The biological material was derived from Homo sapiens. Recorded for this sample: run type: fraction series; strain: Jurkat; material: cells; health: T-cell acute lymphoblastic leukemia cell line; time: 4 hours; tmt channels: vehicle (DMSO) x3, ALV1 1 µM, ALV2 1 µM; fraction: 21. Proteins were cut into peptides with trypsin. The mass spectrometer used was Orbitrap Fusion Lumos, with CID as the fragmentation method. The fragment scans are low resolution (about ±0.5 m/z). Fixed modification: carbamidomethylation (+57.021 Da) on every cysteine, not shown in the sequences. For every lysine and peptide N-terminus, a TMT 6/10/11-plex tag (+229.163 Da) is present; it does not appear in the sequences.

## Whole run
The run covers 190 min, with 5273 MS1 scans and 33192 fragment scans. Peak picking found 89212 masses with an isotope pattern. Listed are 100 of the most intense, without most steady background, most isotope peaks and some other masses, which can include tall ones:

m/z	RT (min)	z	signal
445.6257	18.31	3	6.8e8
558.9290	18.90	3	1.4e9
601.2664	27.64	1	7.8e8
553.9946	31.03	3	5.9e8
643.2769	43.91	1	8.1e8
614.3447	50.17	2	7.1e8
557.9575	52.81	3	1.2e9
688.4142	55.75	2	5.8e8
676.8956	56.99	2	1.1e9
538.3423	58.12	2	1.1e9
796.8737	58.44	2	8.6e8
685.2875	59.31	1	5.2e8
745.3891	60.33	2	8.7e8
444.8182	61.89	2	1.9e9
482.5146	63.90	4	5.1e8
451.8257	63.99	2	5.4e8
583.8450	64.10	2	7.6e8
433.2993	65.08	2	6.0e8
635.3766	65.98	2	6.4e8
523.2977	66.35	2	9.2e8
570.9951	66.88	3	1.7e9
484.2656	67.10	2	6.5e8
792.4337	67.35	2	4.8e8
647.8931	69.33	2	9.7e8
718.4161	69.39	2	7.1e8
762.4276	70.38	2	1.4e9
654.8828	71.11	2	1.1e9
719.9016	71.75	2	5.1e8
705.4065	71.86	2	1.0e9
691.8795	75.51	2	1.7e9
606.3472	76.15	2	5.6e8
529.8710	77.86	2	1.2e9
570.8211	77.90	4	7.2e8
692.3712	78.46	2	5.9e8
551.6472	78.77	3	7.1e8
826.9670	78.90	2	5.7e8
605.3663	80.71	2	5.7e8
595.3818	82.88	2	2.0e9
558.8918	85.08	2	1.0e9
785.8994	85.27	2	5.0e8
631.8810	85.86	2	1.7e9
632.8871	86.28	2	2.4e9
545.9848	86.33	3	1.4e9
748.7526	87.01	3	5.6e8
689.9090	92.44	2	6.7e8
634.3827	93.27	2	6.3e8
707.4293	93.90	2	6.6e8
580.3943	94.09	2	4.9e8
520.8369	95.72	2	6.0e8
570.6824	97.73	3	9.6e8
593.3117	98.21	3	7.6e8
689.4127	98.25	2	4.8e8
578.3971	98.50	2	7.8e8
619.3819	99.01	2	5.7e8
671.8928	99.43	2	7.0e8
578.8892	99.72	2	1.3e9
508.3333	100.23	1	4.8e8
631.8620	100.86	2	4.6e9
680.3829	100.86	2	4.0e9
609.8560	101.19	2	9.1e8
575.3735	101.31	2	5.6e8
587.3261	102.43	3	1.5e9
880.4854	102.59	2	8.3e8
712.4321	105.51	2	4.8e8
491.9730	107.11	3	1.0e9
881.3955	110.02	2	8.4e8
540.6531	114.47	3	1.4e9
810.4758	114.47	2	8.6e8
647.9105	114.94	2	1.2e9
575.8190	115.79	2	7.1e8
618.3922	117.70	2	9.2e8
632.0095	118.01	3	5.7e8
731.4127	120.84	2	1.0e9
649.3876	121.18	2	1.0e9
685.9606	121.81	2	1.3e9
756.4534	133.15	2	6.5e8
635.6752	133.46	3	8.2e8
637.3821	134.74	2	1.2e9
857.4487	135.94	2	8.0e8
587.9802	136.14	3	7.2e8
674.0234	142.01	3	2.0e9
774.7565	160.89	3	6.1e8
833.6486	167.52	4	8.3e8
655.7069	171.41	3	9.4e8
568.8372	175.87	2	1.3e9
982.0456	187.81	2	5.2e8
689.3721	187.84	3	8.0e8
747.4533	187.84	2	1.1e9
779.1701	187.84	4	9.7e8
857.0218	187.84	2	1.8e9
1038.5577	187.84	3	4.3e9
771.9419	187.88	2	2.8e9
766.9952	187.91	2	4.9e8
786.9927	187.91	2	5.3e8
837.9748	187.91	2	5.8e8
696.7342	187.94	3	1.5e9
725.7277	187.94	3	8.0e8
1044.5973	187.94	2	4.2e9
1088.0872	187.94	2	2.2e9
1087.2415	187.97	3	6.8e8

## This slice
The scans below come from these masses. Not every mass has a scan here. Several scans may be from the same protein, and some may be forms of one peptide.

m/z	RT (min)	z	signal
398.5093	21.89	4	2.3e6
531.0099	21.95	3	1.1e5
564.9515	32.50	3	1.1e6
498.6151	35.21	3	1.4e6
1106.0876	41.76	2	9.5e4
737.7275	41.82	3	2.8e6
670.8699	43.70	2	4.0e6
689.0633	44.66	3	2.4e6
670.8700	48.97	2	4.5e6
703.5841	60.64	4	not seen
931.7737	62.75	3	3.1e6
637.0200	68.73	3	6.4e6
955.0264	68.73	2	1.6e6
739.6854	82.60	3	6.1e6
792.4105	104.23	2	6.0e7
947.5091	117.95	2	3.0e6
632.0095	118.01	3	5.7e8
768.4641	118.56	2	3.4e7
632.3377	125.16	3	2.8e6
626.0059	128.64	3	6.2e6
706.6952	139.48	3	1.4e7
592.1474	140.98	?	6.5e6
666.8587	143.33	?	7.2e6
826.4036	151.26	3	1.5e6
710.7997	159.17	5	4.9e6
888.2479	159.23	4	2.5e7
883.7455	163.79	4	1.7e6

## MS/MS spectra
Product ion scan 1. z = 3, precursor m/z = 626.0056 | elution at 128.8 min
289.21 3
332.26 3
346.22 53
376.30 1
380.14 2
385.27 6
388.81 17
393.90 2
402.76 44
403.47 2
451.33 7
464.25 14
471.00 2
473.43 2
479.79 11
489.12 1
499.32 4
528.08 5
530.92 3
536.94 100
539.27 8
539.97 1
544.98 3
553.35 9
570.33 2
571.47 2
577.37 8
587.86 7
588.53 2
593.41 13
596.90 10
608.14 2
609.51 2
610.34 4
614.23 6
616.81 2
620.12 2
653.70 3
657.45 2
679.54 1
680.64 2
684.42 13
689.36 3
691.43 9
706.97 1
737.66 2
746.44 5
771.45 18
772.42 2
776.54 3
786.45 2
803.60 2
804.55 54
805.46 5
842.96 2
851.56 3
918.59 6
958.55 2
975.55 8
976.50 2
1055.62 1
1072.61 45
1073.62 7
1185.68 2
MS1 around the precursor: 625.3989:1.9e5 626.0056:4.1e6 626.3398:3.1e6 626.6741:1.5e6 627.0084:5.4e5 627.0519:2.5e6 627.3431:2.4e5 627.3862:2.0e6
Peak assignments:
b3^2+: 289.21
b4^2+: 346.22
y3: 385.27
b5^2+: 402.76
b2: 464.25
y4: 499.32
y10^2+: 536.94
b8^2+: 553.35
b3: 577.37
b9-18^2+: 587.86
y11^2+: 593.41
b9^2+: 596.90
y5-17: 610.34
y6: 684.42
b11^2+: 689.36
b4: 691.43
b12^2+: 746.44
y7: 771.45
y7 isotope: 772.42
a5: 776.54
b5: 804.55
b5 isotope: 805.46
b14^2+: 851.56
y8: 918.59
b7: 958.55
y9: 975.55
y9 isotope: 976.50
y10: 1072.61
y10 isotope: 1073.62
y11: 1185.68
Call: D[-18.0106]HINLPGFSGQNPLR
Conf.: probable, 90%
Not ruled out: n/a
Source protein: Purine nucleoside phosphorylase (PNP, P00491)

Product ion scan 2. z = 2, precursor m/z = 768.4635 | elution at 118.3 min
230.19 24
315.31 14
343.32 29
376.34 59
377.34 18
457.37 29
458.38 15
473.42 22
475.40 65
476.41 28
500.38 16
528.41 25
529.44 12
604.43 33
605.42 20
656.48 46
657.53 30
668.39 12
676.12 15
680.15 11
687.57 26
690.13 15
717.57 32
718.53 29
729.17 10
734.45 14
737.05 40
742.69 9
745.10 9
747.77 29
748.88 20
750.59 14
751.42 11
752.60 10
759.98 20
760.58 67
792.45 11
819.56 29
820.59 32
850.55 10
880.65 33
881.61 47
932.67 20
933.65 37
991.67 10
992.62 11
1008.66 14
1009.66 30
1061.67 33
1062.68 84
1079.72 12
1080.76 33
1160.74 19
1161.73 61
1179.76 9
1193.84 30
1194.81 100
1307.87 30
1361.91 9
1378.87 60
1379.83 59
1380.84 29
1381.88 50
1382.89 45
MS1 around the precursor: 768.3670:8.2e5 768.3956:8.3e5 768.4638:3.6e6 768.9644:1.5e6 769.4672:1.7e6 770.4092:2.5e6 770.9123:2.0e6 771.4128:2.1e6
Peak assignments:
a1: 315.31
b1: 343.32
y1: 376.34
y1 isotope: 377.34
b2: 457.37
y2: 475.40
y2 isotope: 476.41
a3: 500.38
b3: 528.41
b3 isotope: 529.44
y3: 604.43
b4: 656.48
y4: 717.57
b5: 819.56
y5: 880.65
b6: 932.67
y6-17: 991.67
y6: 1008.66
b7: 1061.67
y7: 1079.72
b8: 1160.74
y8: 1193.84
Call: INAQYLEVK
Conf.: secure, 99%
Not ruled out: n/a
Source protein: HAUS augmin-like complex subunit 4 (HAUS4, Q9H6D7)

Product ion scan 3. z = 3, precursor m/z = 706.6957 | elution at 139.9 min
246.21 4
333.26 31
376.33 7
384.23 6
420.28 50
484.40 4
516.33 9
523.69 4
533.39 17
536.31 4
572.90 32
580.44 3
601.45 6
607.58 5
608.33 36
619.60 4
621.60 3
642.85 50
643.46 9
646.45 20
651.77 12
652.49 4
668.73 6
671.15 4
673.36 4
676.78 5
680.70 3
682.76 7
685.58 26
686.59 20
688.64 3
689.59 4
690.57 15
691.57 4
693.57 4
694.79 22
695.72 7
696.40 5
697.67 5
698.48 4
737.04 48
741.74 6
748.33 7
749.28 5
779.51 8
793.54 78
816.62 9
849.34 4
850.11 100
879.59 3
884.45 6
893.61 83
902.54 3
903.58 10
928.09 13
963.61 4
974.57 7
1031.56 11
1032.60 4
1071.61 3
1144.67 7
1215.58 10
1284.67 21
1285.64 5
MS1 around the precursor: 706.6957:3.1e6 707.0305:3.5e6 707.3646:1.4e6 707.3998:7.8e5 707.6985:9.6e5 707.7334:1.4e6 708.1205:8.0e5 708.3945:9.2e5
Peak assignments:
y2: 246.21
y3: 333.26
y4: 420.28
a3 or y5-17: 516.33
y5: 533.39
b9^2+: 572.90
b10^2+: 608.33
b11-18^2+: 642.85
y6: 646.45
b11^2+: 651.77
y13^2+: 673.36
b13^2+: 737.04
b14^2+: 793.54
y8: 816.62
b15^2+: 850.11
b16^2+: 893.61
b7: 902.54
y9: 903.58
b17-18^2+: 928.09
b18-18^2+: 963.61
y10: 974.57
b8: 1031.56
b8 isotope: 1032.60
b9: 1144.67
b10: 1215.58
b11-18: 1284.67
b11-18 isotope: 1285.64
Call: CGPDGGEEIASIGILSSAR
Conf.: secure, 99%
Not ruled out: n/a
Source protein: ATPase PAAT (PAAT, Q9H8K7)

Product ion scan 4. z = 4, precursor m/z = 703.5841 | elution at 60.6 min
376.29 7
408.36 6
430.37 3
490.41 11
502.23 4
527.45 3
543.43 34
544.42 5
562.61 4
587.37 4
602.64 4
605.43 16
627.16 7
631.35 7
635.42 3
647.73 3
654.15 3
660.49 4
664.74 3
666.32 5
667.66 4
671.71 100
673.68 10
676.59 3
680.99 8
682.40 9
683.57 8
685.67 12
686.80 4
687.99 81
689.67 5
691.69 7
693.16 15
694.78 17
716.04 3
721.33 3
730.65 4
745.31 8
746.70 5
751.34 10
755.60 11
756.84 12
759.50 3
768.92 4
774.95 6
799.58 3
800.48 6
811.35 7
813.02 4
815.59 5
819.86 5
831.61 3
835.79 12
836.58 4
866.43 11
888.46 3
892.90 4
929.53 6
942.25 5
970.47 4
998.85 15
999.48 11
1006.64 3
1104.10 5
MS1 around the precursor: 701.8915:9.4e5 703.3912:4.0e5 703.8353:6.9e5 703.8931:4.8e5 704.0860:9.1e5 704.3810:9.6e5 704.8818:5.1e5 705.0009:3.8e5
Peak assignments:
y1: 376.29
b2: 430.37
y2: 490.41
b3: 543.43
b3 isotope: 544.42
y3: 605.43
y15^3+: 671.71
y10-18^2+: 682.40
b5: 800.48
y5: 815.59
b6: 929.53
y14^2+: 942.25
b15^2+: 998.85
y15^2+: 1006.64
b17^2+: 1104.10
Call: AEIPCEDEQEQEHN[+0.9840]GPLDNK
Conf.: probable, 90%
Not ruled out: n/a
Source protein: SRSF protein kinase 1 (SRPK1, Q96SB4)

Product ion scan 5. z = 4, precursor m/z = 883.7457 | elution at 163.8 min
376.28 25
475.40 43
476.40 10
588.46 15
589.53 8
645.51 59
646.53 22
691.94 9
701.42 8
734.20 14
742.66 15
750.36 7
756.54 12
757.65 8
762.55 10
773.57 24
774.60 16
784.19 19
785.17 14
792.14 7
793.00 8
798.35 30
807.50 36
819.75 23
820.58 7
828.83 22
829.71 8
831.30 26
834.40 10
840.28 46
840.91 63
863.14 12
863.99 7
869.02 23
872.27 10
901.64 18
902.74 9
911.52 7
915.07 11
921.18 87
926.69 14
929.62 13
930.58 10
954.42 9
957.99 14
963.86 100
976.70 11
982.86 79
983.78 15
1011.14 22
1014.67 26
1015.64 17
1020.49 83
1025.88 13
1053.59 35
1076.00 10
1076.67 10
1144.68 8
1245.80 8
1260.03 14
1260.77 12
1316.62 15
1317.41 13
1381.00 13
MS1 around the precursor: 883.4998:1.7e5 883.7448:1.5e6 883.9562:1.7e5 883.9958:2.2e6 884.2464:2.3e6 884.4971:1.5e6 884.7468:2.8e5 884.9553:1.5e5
Peak assignments:
y1: 376.28
y2: 475.40
y2 isotope: 476.40
y3: 588.46
y4: 645.51
y4 isotope: 646.53
b12^2+: 691.94
b5: 701.42
b13^2+: 742.66
y5-17: 756.54
y5: 773.57
b14^2+: 793.00
b22^3+: 807.50
b15^2+: 828.83
b23^3+: 840.28
y6: 901.64
y6 isotope: 902.74
b7-18: 911.52
b7: 929.62
y7: 1014.67
y7 isotope: 1015.64
y18^2+: 1076.00
b10: 1144.68
b11: 1245.80
b23^2+: 1260.03
Call: STGLILDSGATHTTAIPVHD[-18.0106]GYVLQQGIVK
Conf.: favoured, 70%
Not ruled out: STGLILDSGATHTT[-18.0106]AIPVHDGYVLQQGIVK, outside chance, 10%; other, outside chance, 20%
Source protein: Actin-like protein 6A (ACTL6A, O96019), if the peptide is right

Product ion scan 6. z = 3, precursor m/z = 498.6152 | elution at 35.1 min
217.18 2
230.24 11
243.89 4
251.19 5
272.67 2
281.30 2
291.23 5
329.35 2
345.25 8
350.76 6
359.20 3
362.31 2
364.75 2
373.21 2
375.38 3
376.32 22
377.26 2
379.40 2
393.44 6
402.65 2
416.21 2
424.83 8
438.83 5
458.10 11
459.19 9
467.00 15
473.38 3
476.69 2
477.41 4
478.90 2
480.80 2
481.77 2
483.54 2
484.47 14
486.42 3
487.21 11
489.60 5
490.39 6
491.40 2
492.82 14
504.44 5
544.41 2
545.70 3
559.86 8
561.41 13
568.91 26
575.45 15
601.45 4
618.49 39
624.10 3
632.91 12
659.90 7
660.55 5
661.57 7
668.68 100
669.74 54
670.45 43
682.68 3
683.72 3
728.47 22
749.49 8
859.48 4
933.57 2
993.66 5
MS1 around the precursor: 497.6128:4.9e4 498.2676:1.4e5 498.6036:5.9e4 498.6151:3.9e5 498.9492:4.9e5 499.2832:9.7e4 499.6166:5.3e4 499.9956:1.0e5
Peak assignments:
b2^2+: 251.19
b1: 345.25
b4^2+: 373.21
y5^2+: 375.38
y1: 376.32
y1 isotope: 377.26
b5^2+: 438.83
a2: 473.38
y2-18: 486.42
precursor-18^3+: 492.82
y2: 504.44
y3-17: 544.41
b8^2+: 559.86
y3: 561.41
y8^2+: 575.45
y4: 618.49
b4-17: 728.47
y5: 749.49
b5-17: 859.48
b6: 933.57
y7: 993.66
Call: DRPFMGGQK
Conf.: secure, 99%
Not ruled out: n/a
Source protein: Prostaglandin E synthase 2 (PTGES2, Q9H7Z7)

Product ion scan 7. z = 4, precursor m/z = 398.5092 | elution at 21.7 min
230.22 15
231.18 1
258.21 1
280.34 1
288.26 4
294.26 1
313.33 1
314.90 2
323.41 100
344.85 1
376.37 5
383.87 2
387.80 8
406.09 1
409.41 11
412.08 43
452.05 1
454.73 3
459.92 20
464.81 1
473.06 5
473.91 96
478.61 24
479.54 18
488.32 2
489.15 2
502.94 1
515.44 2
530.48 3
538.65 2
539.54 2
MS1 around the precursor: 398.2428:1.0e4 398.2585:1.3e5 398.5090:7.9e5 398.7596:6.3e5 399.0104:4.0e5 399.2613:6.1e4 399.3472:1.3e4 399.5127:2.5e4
Peak assignments:
y3^2+: 323.41
y1: 376.37
y4^2+: 387.80
b3^2+: 409.41
b4^2+: 473.91
b5^2+: 530.48
Call: KTEELRK
Conf.: secure, 99%
Not ruled out: n/a
Source protein: A-kinase anchor protein 8-like (AKAP8L, Q9ULX6)

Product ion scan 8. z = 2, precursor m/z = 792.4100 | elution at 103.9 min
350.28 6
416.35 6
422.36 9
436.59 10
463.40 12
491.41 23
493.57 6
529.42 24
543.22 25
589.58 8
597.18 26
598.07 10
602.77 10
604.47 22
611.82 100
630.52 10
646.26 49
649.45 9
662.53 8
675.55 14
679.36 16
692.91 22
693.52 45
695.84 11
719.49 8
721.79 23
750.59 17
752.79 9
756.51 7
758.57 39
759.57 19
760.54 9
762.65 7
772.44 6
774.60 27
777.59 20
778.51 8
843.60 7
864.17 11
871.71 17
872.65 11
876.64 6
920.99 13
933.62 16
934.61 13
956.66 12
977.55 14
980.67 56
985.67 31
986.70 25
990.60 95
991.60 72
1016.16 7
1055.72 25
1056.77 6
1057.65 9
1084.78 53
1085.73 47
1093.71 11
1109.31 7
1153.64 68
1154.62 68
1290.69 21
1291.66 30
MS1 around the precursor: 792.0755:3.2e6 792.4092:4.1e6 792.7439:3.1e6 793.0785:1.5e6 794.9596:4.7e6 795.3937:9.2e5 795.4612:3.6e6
Peak assignments: none
Call: unknown

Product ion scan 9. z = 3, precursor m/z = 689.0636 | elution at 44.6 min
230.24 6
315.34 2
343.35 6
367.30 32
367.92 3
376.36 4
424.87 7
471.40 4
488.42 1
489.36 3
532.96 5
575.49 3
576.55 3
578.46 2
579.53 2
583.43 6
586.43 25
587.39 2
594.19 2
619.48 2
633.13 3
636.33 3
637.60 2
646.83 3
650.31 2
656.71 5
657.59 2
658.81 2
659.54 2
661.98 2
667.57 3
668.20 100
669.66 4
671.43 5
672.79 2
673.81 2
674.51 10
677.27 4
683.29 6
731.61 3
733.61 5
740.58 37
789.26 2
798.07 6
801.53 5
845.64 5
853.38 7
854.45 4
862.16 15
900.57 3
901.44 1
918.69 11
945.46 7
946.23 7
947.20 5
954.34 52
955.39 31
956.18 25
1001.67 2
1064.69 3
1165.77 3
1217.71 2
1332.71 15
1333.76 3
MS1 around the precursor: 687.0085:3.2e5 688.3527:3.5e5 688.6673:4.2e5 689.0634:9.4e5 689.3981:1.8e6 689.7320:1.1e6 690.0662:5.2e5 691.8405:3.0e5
Peak assignments:
a1: 315.34
b1: 343.35
y2^2+: 367.30
y1: 376.36
y3^2+: 424.87
b2: 471.40
y4^2+: 489.36
y6^2+: 583.43
b3: 586.43
b3 isotope: 587.39
y7^2+: 633.13
y2: 733.61
y9^2+: 740.58
y10^2+: 798.07
b5: 801.53
b11^2+: 845.64
y11^2+: 862.16
b6: 900.57
b6 isotope: 901.44
b7: 1001.67
y5: 1064.69
y6: 1165.77
b9: 1217.71
b10: 1332.71
b10 isotope: 1333.76
Call: IQDTNVTSEDKK
Conf.: secure, 99%
Not ruled out: n/a
Source protein: HAUS augmin-like complex subunit 4 (HAUS4, Q9H6D7)

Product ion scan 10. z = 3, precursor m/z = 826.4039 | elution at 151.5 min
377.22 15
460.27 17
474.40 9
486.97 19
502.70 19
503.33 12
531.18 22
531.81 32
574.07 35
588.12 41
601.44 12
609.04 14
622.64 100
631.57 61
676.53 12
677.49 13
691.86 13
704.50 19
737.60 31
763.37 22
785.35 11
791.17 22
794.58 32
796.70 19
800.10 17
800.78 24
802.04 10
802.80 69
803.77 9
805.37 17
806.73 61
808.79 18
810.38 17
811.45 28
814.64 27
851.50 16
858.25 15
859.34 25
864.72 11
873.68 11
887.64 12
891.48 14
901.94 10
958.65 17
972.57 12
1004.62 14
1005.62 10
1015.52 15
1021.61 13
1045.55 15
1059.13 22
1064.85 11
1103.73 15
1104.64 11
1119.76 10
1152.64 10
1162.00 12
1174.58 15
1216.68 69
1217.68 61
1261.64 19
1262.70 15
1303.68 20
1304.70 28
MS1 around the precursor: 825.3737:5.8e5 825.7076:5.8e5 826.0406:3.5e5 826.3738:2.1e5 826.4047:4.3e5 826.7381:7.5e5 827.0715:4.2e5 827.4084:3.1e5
Peak assignments:
b5^2+: 474.40
b6^2+ or y8^2+: 502.70
b8^2+: 588.12
y10^2+: 609.04
a3 or b9-18^2+: 622.64
b9^2+: 631.57
y5: 676.53
y13^2+ or b11^2+: 737.60
y6: 763.37
b4: 810.38
b13^2+: 858.25
y7: 891.48
y8 or b6: 1004.62
y9: 1119.76
b8: 1174.58
y10: 1216.68
y10 isotope: 1217.68
b9: 1261.64
b9 isotope: 1262.70
y11: 1303.68
Call: IFCCHGGLSPDLQSMEQIR
Conf.: secure, 99%
Not ruled out: n/a
Source protein: Serine/threonine-protein phosphatase PP1-alpha catalytic subunit (PPP1CA, P62136) (or a close relative)

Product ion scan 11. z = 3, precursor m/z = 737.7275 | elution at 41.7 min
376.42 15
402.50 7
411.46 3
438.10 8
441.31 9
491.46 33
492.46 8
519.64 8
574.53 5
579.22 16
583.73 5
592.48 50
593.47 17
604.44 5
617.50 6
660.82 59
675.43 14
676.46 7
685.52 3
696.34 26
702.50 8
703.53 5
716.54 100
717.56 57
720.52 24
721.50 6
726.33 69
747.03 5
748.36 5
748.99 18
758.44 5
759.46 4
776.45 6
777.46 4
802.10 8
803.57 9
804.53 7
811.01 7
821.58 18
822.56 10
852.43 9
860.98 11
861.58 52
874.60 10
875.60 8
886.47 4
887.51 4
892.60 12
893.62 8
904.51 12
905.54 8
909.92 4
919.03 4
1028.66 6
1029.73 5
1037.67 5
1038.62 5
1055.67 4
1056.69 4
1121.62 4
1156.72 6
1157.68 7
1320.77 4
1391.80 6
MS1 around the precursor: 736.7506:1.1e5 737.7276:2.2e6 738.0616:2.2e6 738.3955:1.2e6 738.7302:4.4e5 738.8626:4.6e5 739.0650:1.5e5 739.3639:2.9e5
Peak assignments:
y1: 376.42
y5^2+: 411.46
b2-18: 441.31
y2: 491.46
y2 isotope: 492.46
y3-18: 574.53
b9^2+: 579.22
y3: 592.48
y3 isotope: 593.47
b4: 617.50
b10^2+: 660.82
b11^2+: 696.34
y4-18: 702.50
b5: 716.54
b5 isotope: 717.56
y4: 720.52
y4 isotope: 721.50
y5-18: 803.57
y5: 821.58
y5 isotope: 822.56
b14^2+: 860.98
y6-18: 874.60
y6: 892.60
y6 isotope: 893.62
b8: 1028.66
b8 isotope: 1029.73
y7-18: 1037.67
y7-17: 1038.62
y7: 1055.67
b9: 1156.72
Call: QTSAVPSQQYATQTDK
Conf.: secure, 99%
Not ruled out: n/a
Source protein: Retroelement silencing factor 1 (RESF1, Q9HCM1)

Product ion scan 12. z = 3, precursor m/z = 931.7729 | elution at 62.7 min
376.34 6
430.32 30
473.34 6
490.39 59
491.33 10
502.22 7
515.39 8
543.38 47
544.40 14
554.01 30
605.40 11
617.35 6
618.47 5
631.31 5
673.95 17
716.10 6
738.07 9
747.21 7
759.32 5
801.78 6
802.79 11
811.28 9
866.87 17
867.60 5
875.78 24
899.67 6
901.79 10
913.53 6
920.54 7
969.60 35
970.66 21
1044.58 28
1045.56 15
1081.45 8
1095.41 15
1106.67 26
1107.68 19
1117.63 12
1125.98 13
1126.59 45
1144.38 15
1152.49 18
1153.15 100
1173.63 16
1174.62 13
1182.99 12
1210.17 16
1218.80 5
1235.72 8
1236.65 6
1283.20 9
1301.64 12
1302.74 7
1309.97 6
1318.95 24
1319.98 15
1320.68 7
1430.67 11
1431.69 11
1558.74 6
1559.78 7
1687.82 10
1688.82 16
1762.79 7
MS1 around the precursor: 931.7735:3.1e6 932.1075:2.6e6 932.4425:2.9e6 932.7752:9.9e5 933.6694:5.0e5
Relative to scan 4, this peptide measures about 18.01 Da lighter. Recurring here: scan 4's b2, b3, y1, y2 and y3. Shifted by that mass, divided by the ion's charge: that scan's b17^2+ to 1095.41.
Peak assignments:
y1: 376.34
b2: 430.32
y2-17: 473.34
y2: 490.39
y2 isotope: 491.33
a3: 515.39
b3: 543.38
b3 isotope: 544.40
y8^2+: 554.01
y3: 605.40
b10^2+: 716.10
y11-18^2+: 738.07
y11^2+: 747.21
y12^2+: 811.28
y13^2+: 875.78
y7: 969.60
y7 isotope: 970.66
b7: 1044.58
b7 isotope: 1045.56
b17^2+: 1095.41
y8: 1106.67
y8 isotope: 1107.68
y17^2+: 1125.98
b18^2+: 1152.49
b8: 1173.63
b8 isotope: 1174.62
y18^2+: 1182.99
y9-17: 1218.80
y9: 1235.72
y9 isotope: 1236.65
b9: 1301.64
b9 isotope: 1302.74
b10: 1430.67
b10 isotope: 1431.69
b11: 1558.74
b12: 1687.82
Call: AEIPCEDEQEQEHN[-17.0265]GPLDNK
Conf.: favoured, 70%
Not ruled out: other, outside chance, 30%
Source protein: SRSF protein kinase 1 (SRPK1, Q96SB4), if the peptide is right

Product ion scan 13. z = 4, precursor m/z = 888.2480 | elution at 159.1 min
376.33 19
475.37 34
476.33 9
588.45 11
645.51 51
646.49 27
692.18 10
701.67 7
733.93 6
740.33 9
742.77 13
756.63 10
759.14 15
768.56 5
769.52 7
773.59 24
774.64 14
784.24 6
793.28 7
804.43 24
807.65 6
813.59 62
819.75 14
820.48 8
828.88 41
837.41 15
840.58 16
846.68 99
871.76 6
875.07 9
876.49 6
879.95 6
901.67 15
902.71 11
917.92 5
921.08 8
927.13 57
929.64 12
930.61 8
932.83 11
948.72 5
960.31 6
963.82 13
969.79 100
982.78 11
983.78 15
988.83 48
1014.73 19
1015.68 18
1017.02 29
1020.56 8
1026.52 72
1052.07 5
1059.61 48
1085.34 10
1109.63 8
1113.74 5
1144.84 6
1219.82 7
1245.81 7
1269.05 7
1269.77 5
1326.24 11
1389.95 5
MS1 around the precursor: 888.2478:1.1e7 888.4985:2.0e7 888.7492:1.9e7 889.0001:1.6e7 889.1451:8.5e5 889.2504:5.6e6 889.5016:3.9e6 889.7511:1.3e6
Peak assignments:
y1: 376.33
b3 or y2: 475.37
b4 or y3: 588.45
y4: 645.51
y4 isotope: 646.49
b12^2+: 692.18
b13^2+: 742.77
y5-17: 756.63
b21^3+: 759.14
y5: 773.59
y5 isotope: 774.64
b15-18^2+: 819.75
b15^2+: 828.88
y6: 901.67
y6 isotope: 902.71
b7: 929.64
b7 isotope: 930.61
y16^2+: 983.78
y7: 1014.73
y8: 1113.74
b11: 1245.81
Call: STGLILDSGATHTTAIPVHDGYVLQQGIVK
Conf.: secure, 99%
Not ruled out: n/a
Source protein: Actin-like protein 6A (ACTL6A, O96019)

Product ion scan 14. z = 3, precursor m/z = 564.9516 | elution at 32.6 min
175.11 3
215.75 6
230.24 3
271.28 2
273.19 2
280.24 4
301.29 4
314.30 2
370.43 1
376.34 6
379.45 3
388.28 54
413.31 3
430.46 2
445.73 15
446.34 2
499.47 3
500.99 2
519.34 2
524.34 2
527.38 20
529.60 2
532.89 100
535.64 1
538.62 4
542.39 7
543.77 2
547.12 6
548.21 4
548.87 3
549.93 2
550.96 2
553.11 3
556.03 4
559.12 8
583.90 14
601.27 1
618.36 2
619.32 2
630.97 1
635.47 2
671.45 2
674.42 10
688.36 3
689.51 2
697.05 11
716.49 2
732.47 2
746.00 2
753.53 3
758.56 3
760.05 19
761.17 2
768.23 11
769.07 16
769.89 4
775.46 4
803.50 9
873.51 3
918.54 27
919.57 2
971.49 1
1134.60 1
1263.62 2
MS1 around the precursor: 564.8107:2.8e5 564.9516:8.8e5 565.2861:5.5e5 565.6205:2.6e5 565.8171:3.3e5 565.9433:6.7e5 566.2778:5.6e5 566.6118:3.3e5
Peak assignments:
y1: 175.11
y3^2+: 215.75
y4^2+: 280.24
b1: 301.29
y2-17: 314.30
y6-18^2+: 379.45
y6^2+: 388.28
y3-17: 413.31
y7^2+: 445.73
a3: 499.47
b3: 527.38
y4-17: 542.39
y9^2+: 583.90
y5-17: 671.45
b4: 674.42
y11^2+: 697.05
b11^2+: 760.05
y6: 775.46
b5: 803.50
y7-17: 873.51
b6: 918.54
b6 isotope: 919.57
b8: 1134.60
b9: 1263.62
Call: APEFEDSEEVRR
Conf.: secure, 99%
Not ruled out: n/a
Source protein: Twinkle mtDNA helicase (TWNK, Q96RR1)

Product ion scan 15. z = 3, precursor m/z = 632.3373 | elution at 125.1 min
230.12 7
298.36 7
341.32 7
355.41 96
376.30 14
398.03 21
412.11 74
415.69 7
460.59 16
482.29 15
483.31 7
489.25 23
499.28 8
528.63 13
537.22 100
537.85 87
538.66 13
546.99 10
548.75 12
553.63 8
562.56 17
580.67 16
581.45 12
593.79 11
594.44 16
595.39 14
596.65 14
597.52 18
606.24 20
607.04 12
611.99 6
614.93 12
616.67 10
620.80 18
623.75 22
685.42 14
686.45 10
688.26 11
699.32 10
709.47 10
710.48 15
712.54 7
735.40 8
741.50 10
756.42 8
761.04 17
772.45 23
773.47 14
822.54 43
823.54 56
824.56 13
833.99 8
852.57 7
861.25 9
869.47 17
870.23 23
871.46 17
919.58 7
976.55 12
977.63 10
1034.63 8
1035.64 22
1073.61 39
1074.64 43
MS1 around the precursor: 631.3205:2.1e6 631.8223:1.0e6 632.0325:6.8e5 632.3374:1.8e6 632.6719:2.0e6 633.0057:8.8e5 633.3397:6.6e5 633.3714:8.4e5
Relative to scan 1, this peptide measures about 19.00 Da heavier. The peaks in common include that scan's y4, y10^2+ and y11^2+. Moved by the same mass, divided by the ion's charge: scan 1's b3^2+ to 298.36, b4^2+ to 355.41, b5^2+ to 412.11, b8^2+ to 562.56, b9^2+ to 606.24.
Peak assignments:
b3^2+: 298.36
b4^2+: 355.41
b5^2+: 412.11
y8^2+ or b6^2+: 460.59
b2: 482.29
b2 isotope: 483.31
y4: 499.28
y10^2+: 537.22
b8^2+: 562.56
y11^2+: 593.79
b9^2+: 606.24
y6: 685.42
b4: 709.47
y7: 772.45
y7 isotope: 773.47
b5: 822.54
b14^2+: 861.25
y9 or b7: 976.55
y10: 1073.61
Call: DHINLPGFSGQ[+0.9840]NPLR
Conf.: favoured, 80%
Not ruled out: DHINLPGFSGQN[+0.9840]PLR, outside chance, 15%
Source protein: Purine nucleoside phosphorylase (PNP, P00491)

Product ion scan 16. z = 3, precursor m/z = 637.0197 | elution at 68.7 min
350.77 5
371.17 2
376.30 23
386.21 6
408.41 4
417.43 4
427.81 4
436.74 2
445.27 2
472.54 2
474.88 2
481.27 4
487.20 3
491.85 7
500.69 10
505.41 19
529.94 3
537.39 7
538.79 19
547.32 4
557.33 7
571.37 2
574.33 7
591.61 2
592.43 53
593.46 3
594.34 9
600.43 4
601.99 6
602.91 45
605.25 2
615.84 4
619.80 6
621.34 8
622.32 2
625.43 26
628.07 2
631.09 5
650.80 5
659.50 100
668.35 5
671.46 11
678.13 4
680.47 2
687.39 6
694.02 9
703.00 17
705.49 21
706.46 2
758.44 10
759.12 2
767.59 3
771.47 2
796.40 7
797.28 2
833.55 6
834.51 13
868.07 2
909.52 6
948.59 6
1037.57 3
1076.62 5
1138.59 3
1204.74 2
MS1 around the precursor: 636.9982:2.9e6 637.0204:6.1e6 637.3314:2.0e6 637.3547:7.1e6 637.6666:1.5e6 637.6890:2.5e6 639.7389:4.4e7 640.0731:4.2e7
Peak assignments:
y1: 376.30
y5^2+: 417.43
y6^2+: 481.27
y2: 505.41
b7^2+ or y7^2+: 538.79
y3: 592.43
y3 isotope: 593.46
b3: 600.43
b8^2+: 602.91
y8^2+: 619.80
b9^2+: 659.50
b4: 671.46
b10-18^2+: 694.02
b10^2+ or y10-18^2+: 703.00
y4: 705.49
y4 isotope: 706.46
b11-18^2+: 758.44
y5: 833.55
b5: 834.51
b6: 948.59
b7: 1076.62
b8: 1204.74
Call: QELAYNQQLSEK
Conf.: secure, 99%
Not ruled out: n/a
Source protein: Fucose-1-phosphate guanylyltransferase (FPGT, O14772) (or a close relative)

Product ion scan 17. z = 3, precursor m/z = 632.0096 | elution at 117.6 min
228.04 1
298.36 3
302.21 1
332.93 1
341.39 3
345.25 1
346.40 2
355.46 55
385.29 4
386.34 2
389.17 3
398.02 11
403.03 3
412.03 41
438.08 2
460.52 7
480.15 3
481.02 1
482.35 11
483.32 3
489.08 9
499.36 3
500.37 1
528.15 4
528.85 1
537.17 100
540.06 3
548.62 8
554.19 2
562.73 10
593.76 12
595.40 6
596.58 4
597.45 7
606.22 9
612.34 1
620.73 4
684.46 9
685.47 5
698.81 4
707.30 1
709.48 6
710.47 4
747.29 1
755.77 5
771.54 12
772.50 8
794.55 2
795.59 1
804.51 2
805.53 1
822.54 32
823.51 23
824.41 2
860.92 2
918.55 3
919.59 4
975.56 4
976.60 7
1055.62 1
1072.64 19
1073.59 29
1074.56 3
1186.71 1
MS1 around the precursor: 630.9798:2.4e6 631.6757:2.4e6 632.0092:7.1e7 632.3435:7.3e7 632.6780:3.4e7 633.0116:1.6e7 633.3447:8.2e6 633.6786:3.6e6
Relative to scan 1, this peptide measures about 18.01 Da heavier. Shared peaks include that scan's y4, y6, y7, y8, y9, y10, y10^2+ and y11^2+. Moved by the same mass, divided by the ion's charge: that scan's b2 to 482.35, b3 to 595.40, b3^2+ to 298.36, b4 to 709.48, b4^2+ to 355.46.
Peak assignments:
b3^2+: 298.36
b1: 345.25
b4^2+: 355.46
y3: 385.29
b5^2+: 412.03
b2: 482.35
b2 isotope: 483.32
b7^2+: 489.08
y4: 499.36
y4 isotope: 500.37
y10^2+: 537.17
b8^2+: 562.73
y11^2+: 593.76
b3: 595.40
b9^2+: 606.22
y6: 684.46
y6 isotope: 685.47
b4: 709.48
y7: 771.54
b5: 822.54
y8: 918.55
b6: 919.59
y9: 975.56
b7: 976.60
y10: 1072.64
Call: DHINLPGFSGQNPLR
Conf.: secure, 99%
Not ruled out: n/a
Source protein: Purine nucleoside phosphorylase (PNP, P00491)

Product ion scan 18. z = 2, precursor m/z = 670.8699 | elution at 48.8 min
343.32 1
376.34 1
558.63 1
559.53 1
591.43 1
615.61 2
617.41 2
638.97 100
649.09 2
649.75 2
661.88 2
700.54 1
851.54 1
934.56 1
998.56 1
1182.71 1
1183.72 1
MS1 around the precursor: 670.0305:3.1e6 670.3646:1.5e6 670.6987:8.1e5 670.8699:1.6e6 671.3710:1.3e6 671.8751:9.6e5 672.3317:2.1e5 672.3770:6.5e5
Peak assignments:
b1: 343.32
y1: 376.34
y3: 591.43
Call: LM[+15.9949]MEQSK
Conf.: favoured, 80%
Not ruled out: LMM[+15.9949]EQSK, outside chance, 10%
Source protein: A-kinase anchor protein 8-like (AKAP8L, Q9ULX6)

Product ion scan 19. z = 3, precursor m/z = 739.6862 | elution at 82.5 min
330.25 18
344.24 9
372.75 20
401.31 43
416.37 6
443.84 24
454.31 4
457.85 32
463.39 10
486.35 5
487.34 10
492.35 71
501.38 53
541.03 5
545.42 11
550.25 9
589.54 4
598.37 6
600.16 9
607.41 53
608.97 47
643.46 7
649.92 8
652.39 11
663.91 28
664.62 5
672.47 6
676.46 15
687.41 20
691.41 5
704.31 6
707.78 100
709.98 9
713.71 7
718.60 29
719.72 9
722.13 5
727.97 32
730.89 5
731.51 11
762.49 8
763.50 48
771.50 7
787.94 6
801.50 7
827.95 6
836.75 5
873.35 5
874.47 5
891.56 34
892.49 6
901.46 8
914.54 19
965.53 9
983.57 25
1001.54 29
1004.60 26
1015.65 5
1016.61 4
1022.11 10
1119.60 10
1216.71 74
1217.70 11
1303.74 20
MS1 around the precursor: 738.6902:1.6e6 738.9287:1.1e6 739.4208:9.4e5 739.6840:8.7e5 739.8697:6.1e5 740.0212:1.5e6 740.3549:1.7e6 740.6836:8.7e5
Compared with scan 10, the neutral mass is about 260.15 Da lighter. The peaks in common include that scan's y5, y6, y7, y9, y10, y10^2+ and y11. Shifted by that mass, divided by the ion's charge: scan 10's b4 to 550.25 (b2 here), b5^2+ to 344.24 (b3^2+ here), b8^2+ to 457.85 (b6^2+ here), b9 to 1001.54 (b7 here), b9^2+ to 501.38 (b7^2+ here).
Peak assignments:
b3^2+: 344.24
b4^2+: 372.75
b5^2+: 401.31
y3: 416.37
b6^2+: 457.85
b7^2+: 501.38
b8-18^2+: 541.03
y4: 545.42
b2: 550.25
b9-18^2+: 598.37
b9^2+: 607.41
y10^2+: 608.97
y11-18^2+: 643.46
y11^2+: 652.39
b10^2+: 663.91
y5: 676.46
b3: 687.41
b11^2+: 727.97
b12-18^2+: 762.49
y6: 763.50
b12^2+: 771.50
b5: 801.50
b13-18^2+: 827.95
y7-17: 874.47
y7: 891.56
b14^2+: 901.46
b6 or y16^2+: 914.54
b15^2+: 965.53
b7-18: 983.57
b7: 1001.54
y8: 1004.60
b16^2+: 1022.11
y9: 1119.60
y10: 1216.71
y10 isotope: 1217.70
y11: 1303.74
Call: CCHGGLSPDLQSMEQIR
Conf.: secure, 99%
Not ruled out: n/a
Source protein: Serine/threonine-protein phosphatase PP1-alpha catalytic subunit (PPP1CA, P62136) (or a close relative)

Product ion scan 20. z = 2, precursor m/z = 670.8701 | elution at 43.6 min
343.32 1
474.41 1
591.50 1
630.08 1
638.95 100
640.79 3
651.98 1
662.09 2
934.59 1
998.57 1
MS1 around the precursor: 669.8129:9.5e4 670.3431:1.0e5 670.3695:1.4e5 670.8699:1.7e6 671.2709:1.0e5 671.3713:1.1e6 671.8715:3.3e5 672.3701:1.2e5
Peak assignments:
b1: 343.32
b2: 474.41
y3: 591.50
precursor-18^2+: 662.09
Call: LMM[+15.9949]EQSK
Conf.: probable, 85%
Not ruled out: LM[+15.9949]MEQSK, outside chance, 5%
Source protein: A-kinase anchor protein 8-like (AKAP8L, Q9ULX6)

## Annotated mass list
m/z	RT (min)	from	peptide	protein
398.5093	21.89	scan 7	KTEELRK	AKAP8L
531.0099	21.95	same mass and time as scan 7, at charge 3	KTEELRK	AKAP8L
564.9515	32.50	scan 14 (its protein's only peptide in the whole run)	APEFEDSEEVRR	TWNK (rests on one peptide)
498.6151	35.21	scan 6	DRPFMGGQK	PTGES2
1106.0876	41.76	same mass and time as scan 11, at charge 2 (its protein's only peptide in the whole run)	QTSAVPSQQYATQTDK	RESF1 (rests on one peptide)
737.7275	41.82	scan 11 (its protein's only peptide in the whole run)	QTSAVPSQQYATQTDK	RESF1 (rests on one peptide)
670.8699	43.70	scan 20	LMM[+15.9949]EQSK (site uncertain)	AKAP8L
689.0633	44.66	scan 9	IQDTNVTSEDKK	HAUS4
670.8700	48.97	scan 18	LM[+15.9949]MEQSK (site uncertain)	AKAP8L
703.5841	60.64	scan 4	AEIPCEDEQEQEHN[+0.9840]GPLDNK	SRPK1
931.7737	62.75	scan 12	AEIPCEDEQEQEHN[-17.0265]GPLDNK (uncertain)	SRPK1, if the peptide is right
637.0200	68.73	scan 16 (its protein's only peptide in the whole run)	QELAYNQQLSEK	FPGT (or a close relative) (rests on one peptide)
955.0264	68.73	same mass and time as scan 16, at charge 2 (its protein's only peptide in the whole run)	QELAYNQQLSEK	FPGT (or a close relative) (rests on one peptide)
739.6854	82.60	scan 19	CCHGGLSPDLQSMEQIR	PPP1CA (or a close relative)
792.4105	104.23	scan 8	unknown	-
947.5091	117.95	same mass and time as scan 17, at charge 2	DHINLPGFSGQNPLR	PNP
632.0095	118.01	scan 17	DHINLPGFSGQNPLR	PNP
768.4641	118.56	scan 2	INAQYLEVK	HAUS4
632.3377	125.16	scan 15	DHINLPGFSGQ[+0.9840]NPLR (site uncertain)	PNP
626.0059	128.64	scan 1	D[-18.0106]HINLPGFSGQNPLR	PNP
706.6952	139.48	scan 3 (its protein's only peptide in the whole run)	CGPDGGEEIASIGILSSAR	PAAT (rests on one peptide)
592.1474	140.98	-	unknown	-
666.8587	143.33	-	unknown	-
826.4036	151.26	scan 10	IFCCHGGLSPDLQSMEQIR	PPP1CA (or a close relative)
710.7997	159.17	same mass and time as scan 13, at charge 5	STGLILDSGATHTTAIPVHDGYVLQQGIVK	ACTL6A
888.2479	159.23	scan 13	STGLILDSGATHTTAIPVHDGYVLQQGIVK	ACTL6A
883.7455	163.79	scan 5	STGLILDSGATHTTAIPVHD[-18.0106]GYVLQQGIVK (uncertain)	ACTL6A, if the peptide is right

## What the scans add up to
- Scans 2 and 9: 2 peptides of HAUS augmin-like complex subunit 4 (HAUS4, Q9H6D7). These scans cover residues 99-110 and 263-271 of its 363 residues.
- Scans 7, 18 and 20: 2 peptides of A-kinase anchor protein 8-like (AKAP8L, Q9ULX6). These scans cover residues 442-448 and 513-519 of its 646 residues.
- Scans 10 and 19: 2 peptides of Serine/threonine-protein phosphatase PP1-alpha catalytic subunit (PPP1CA, P62136). These scans cover residues 169-187 of its 330 residues. Each could also come from a close relative.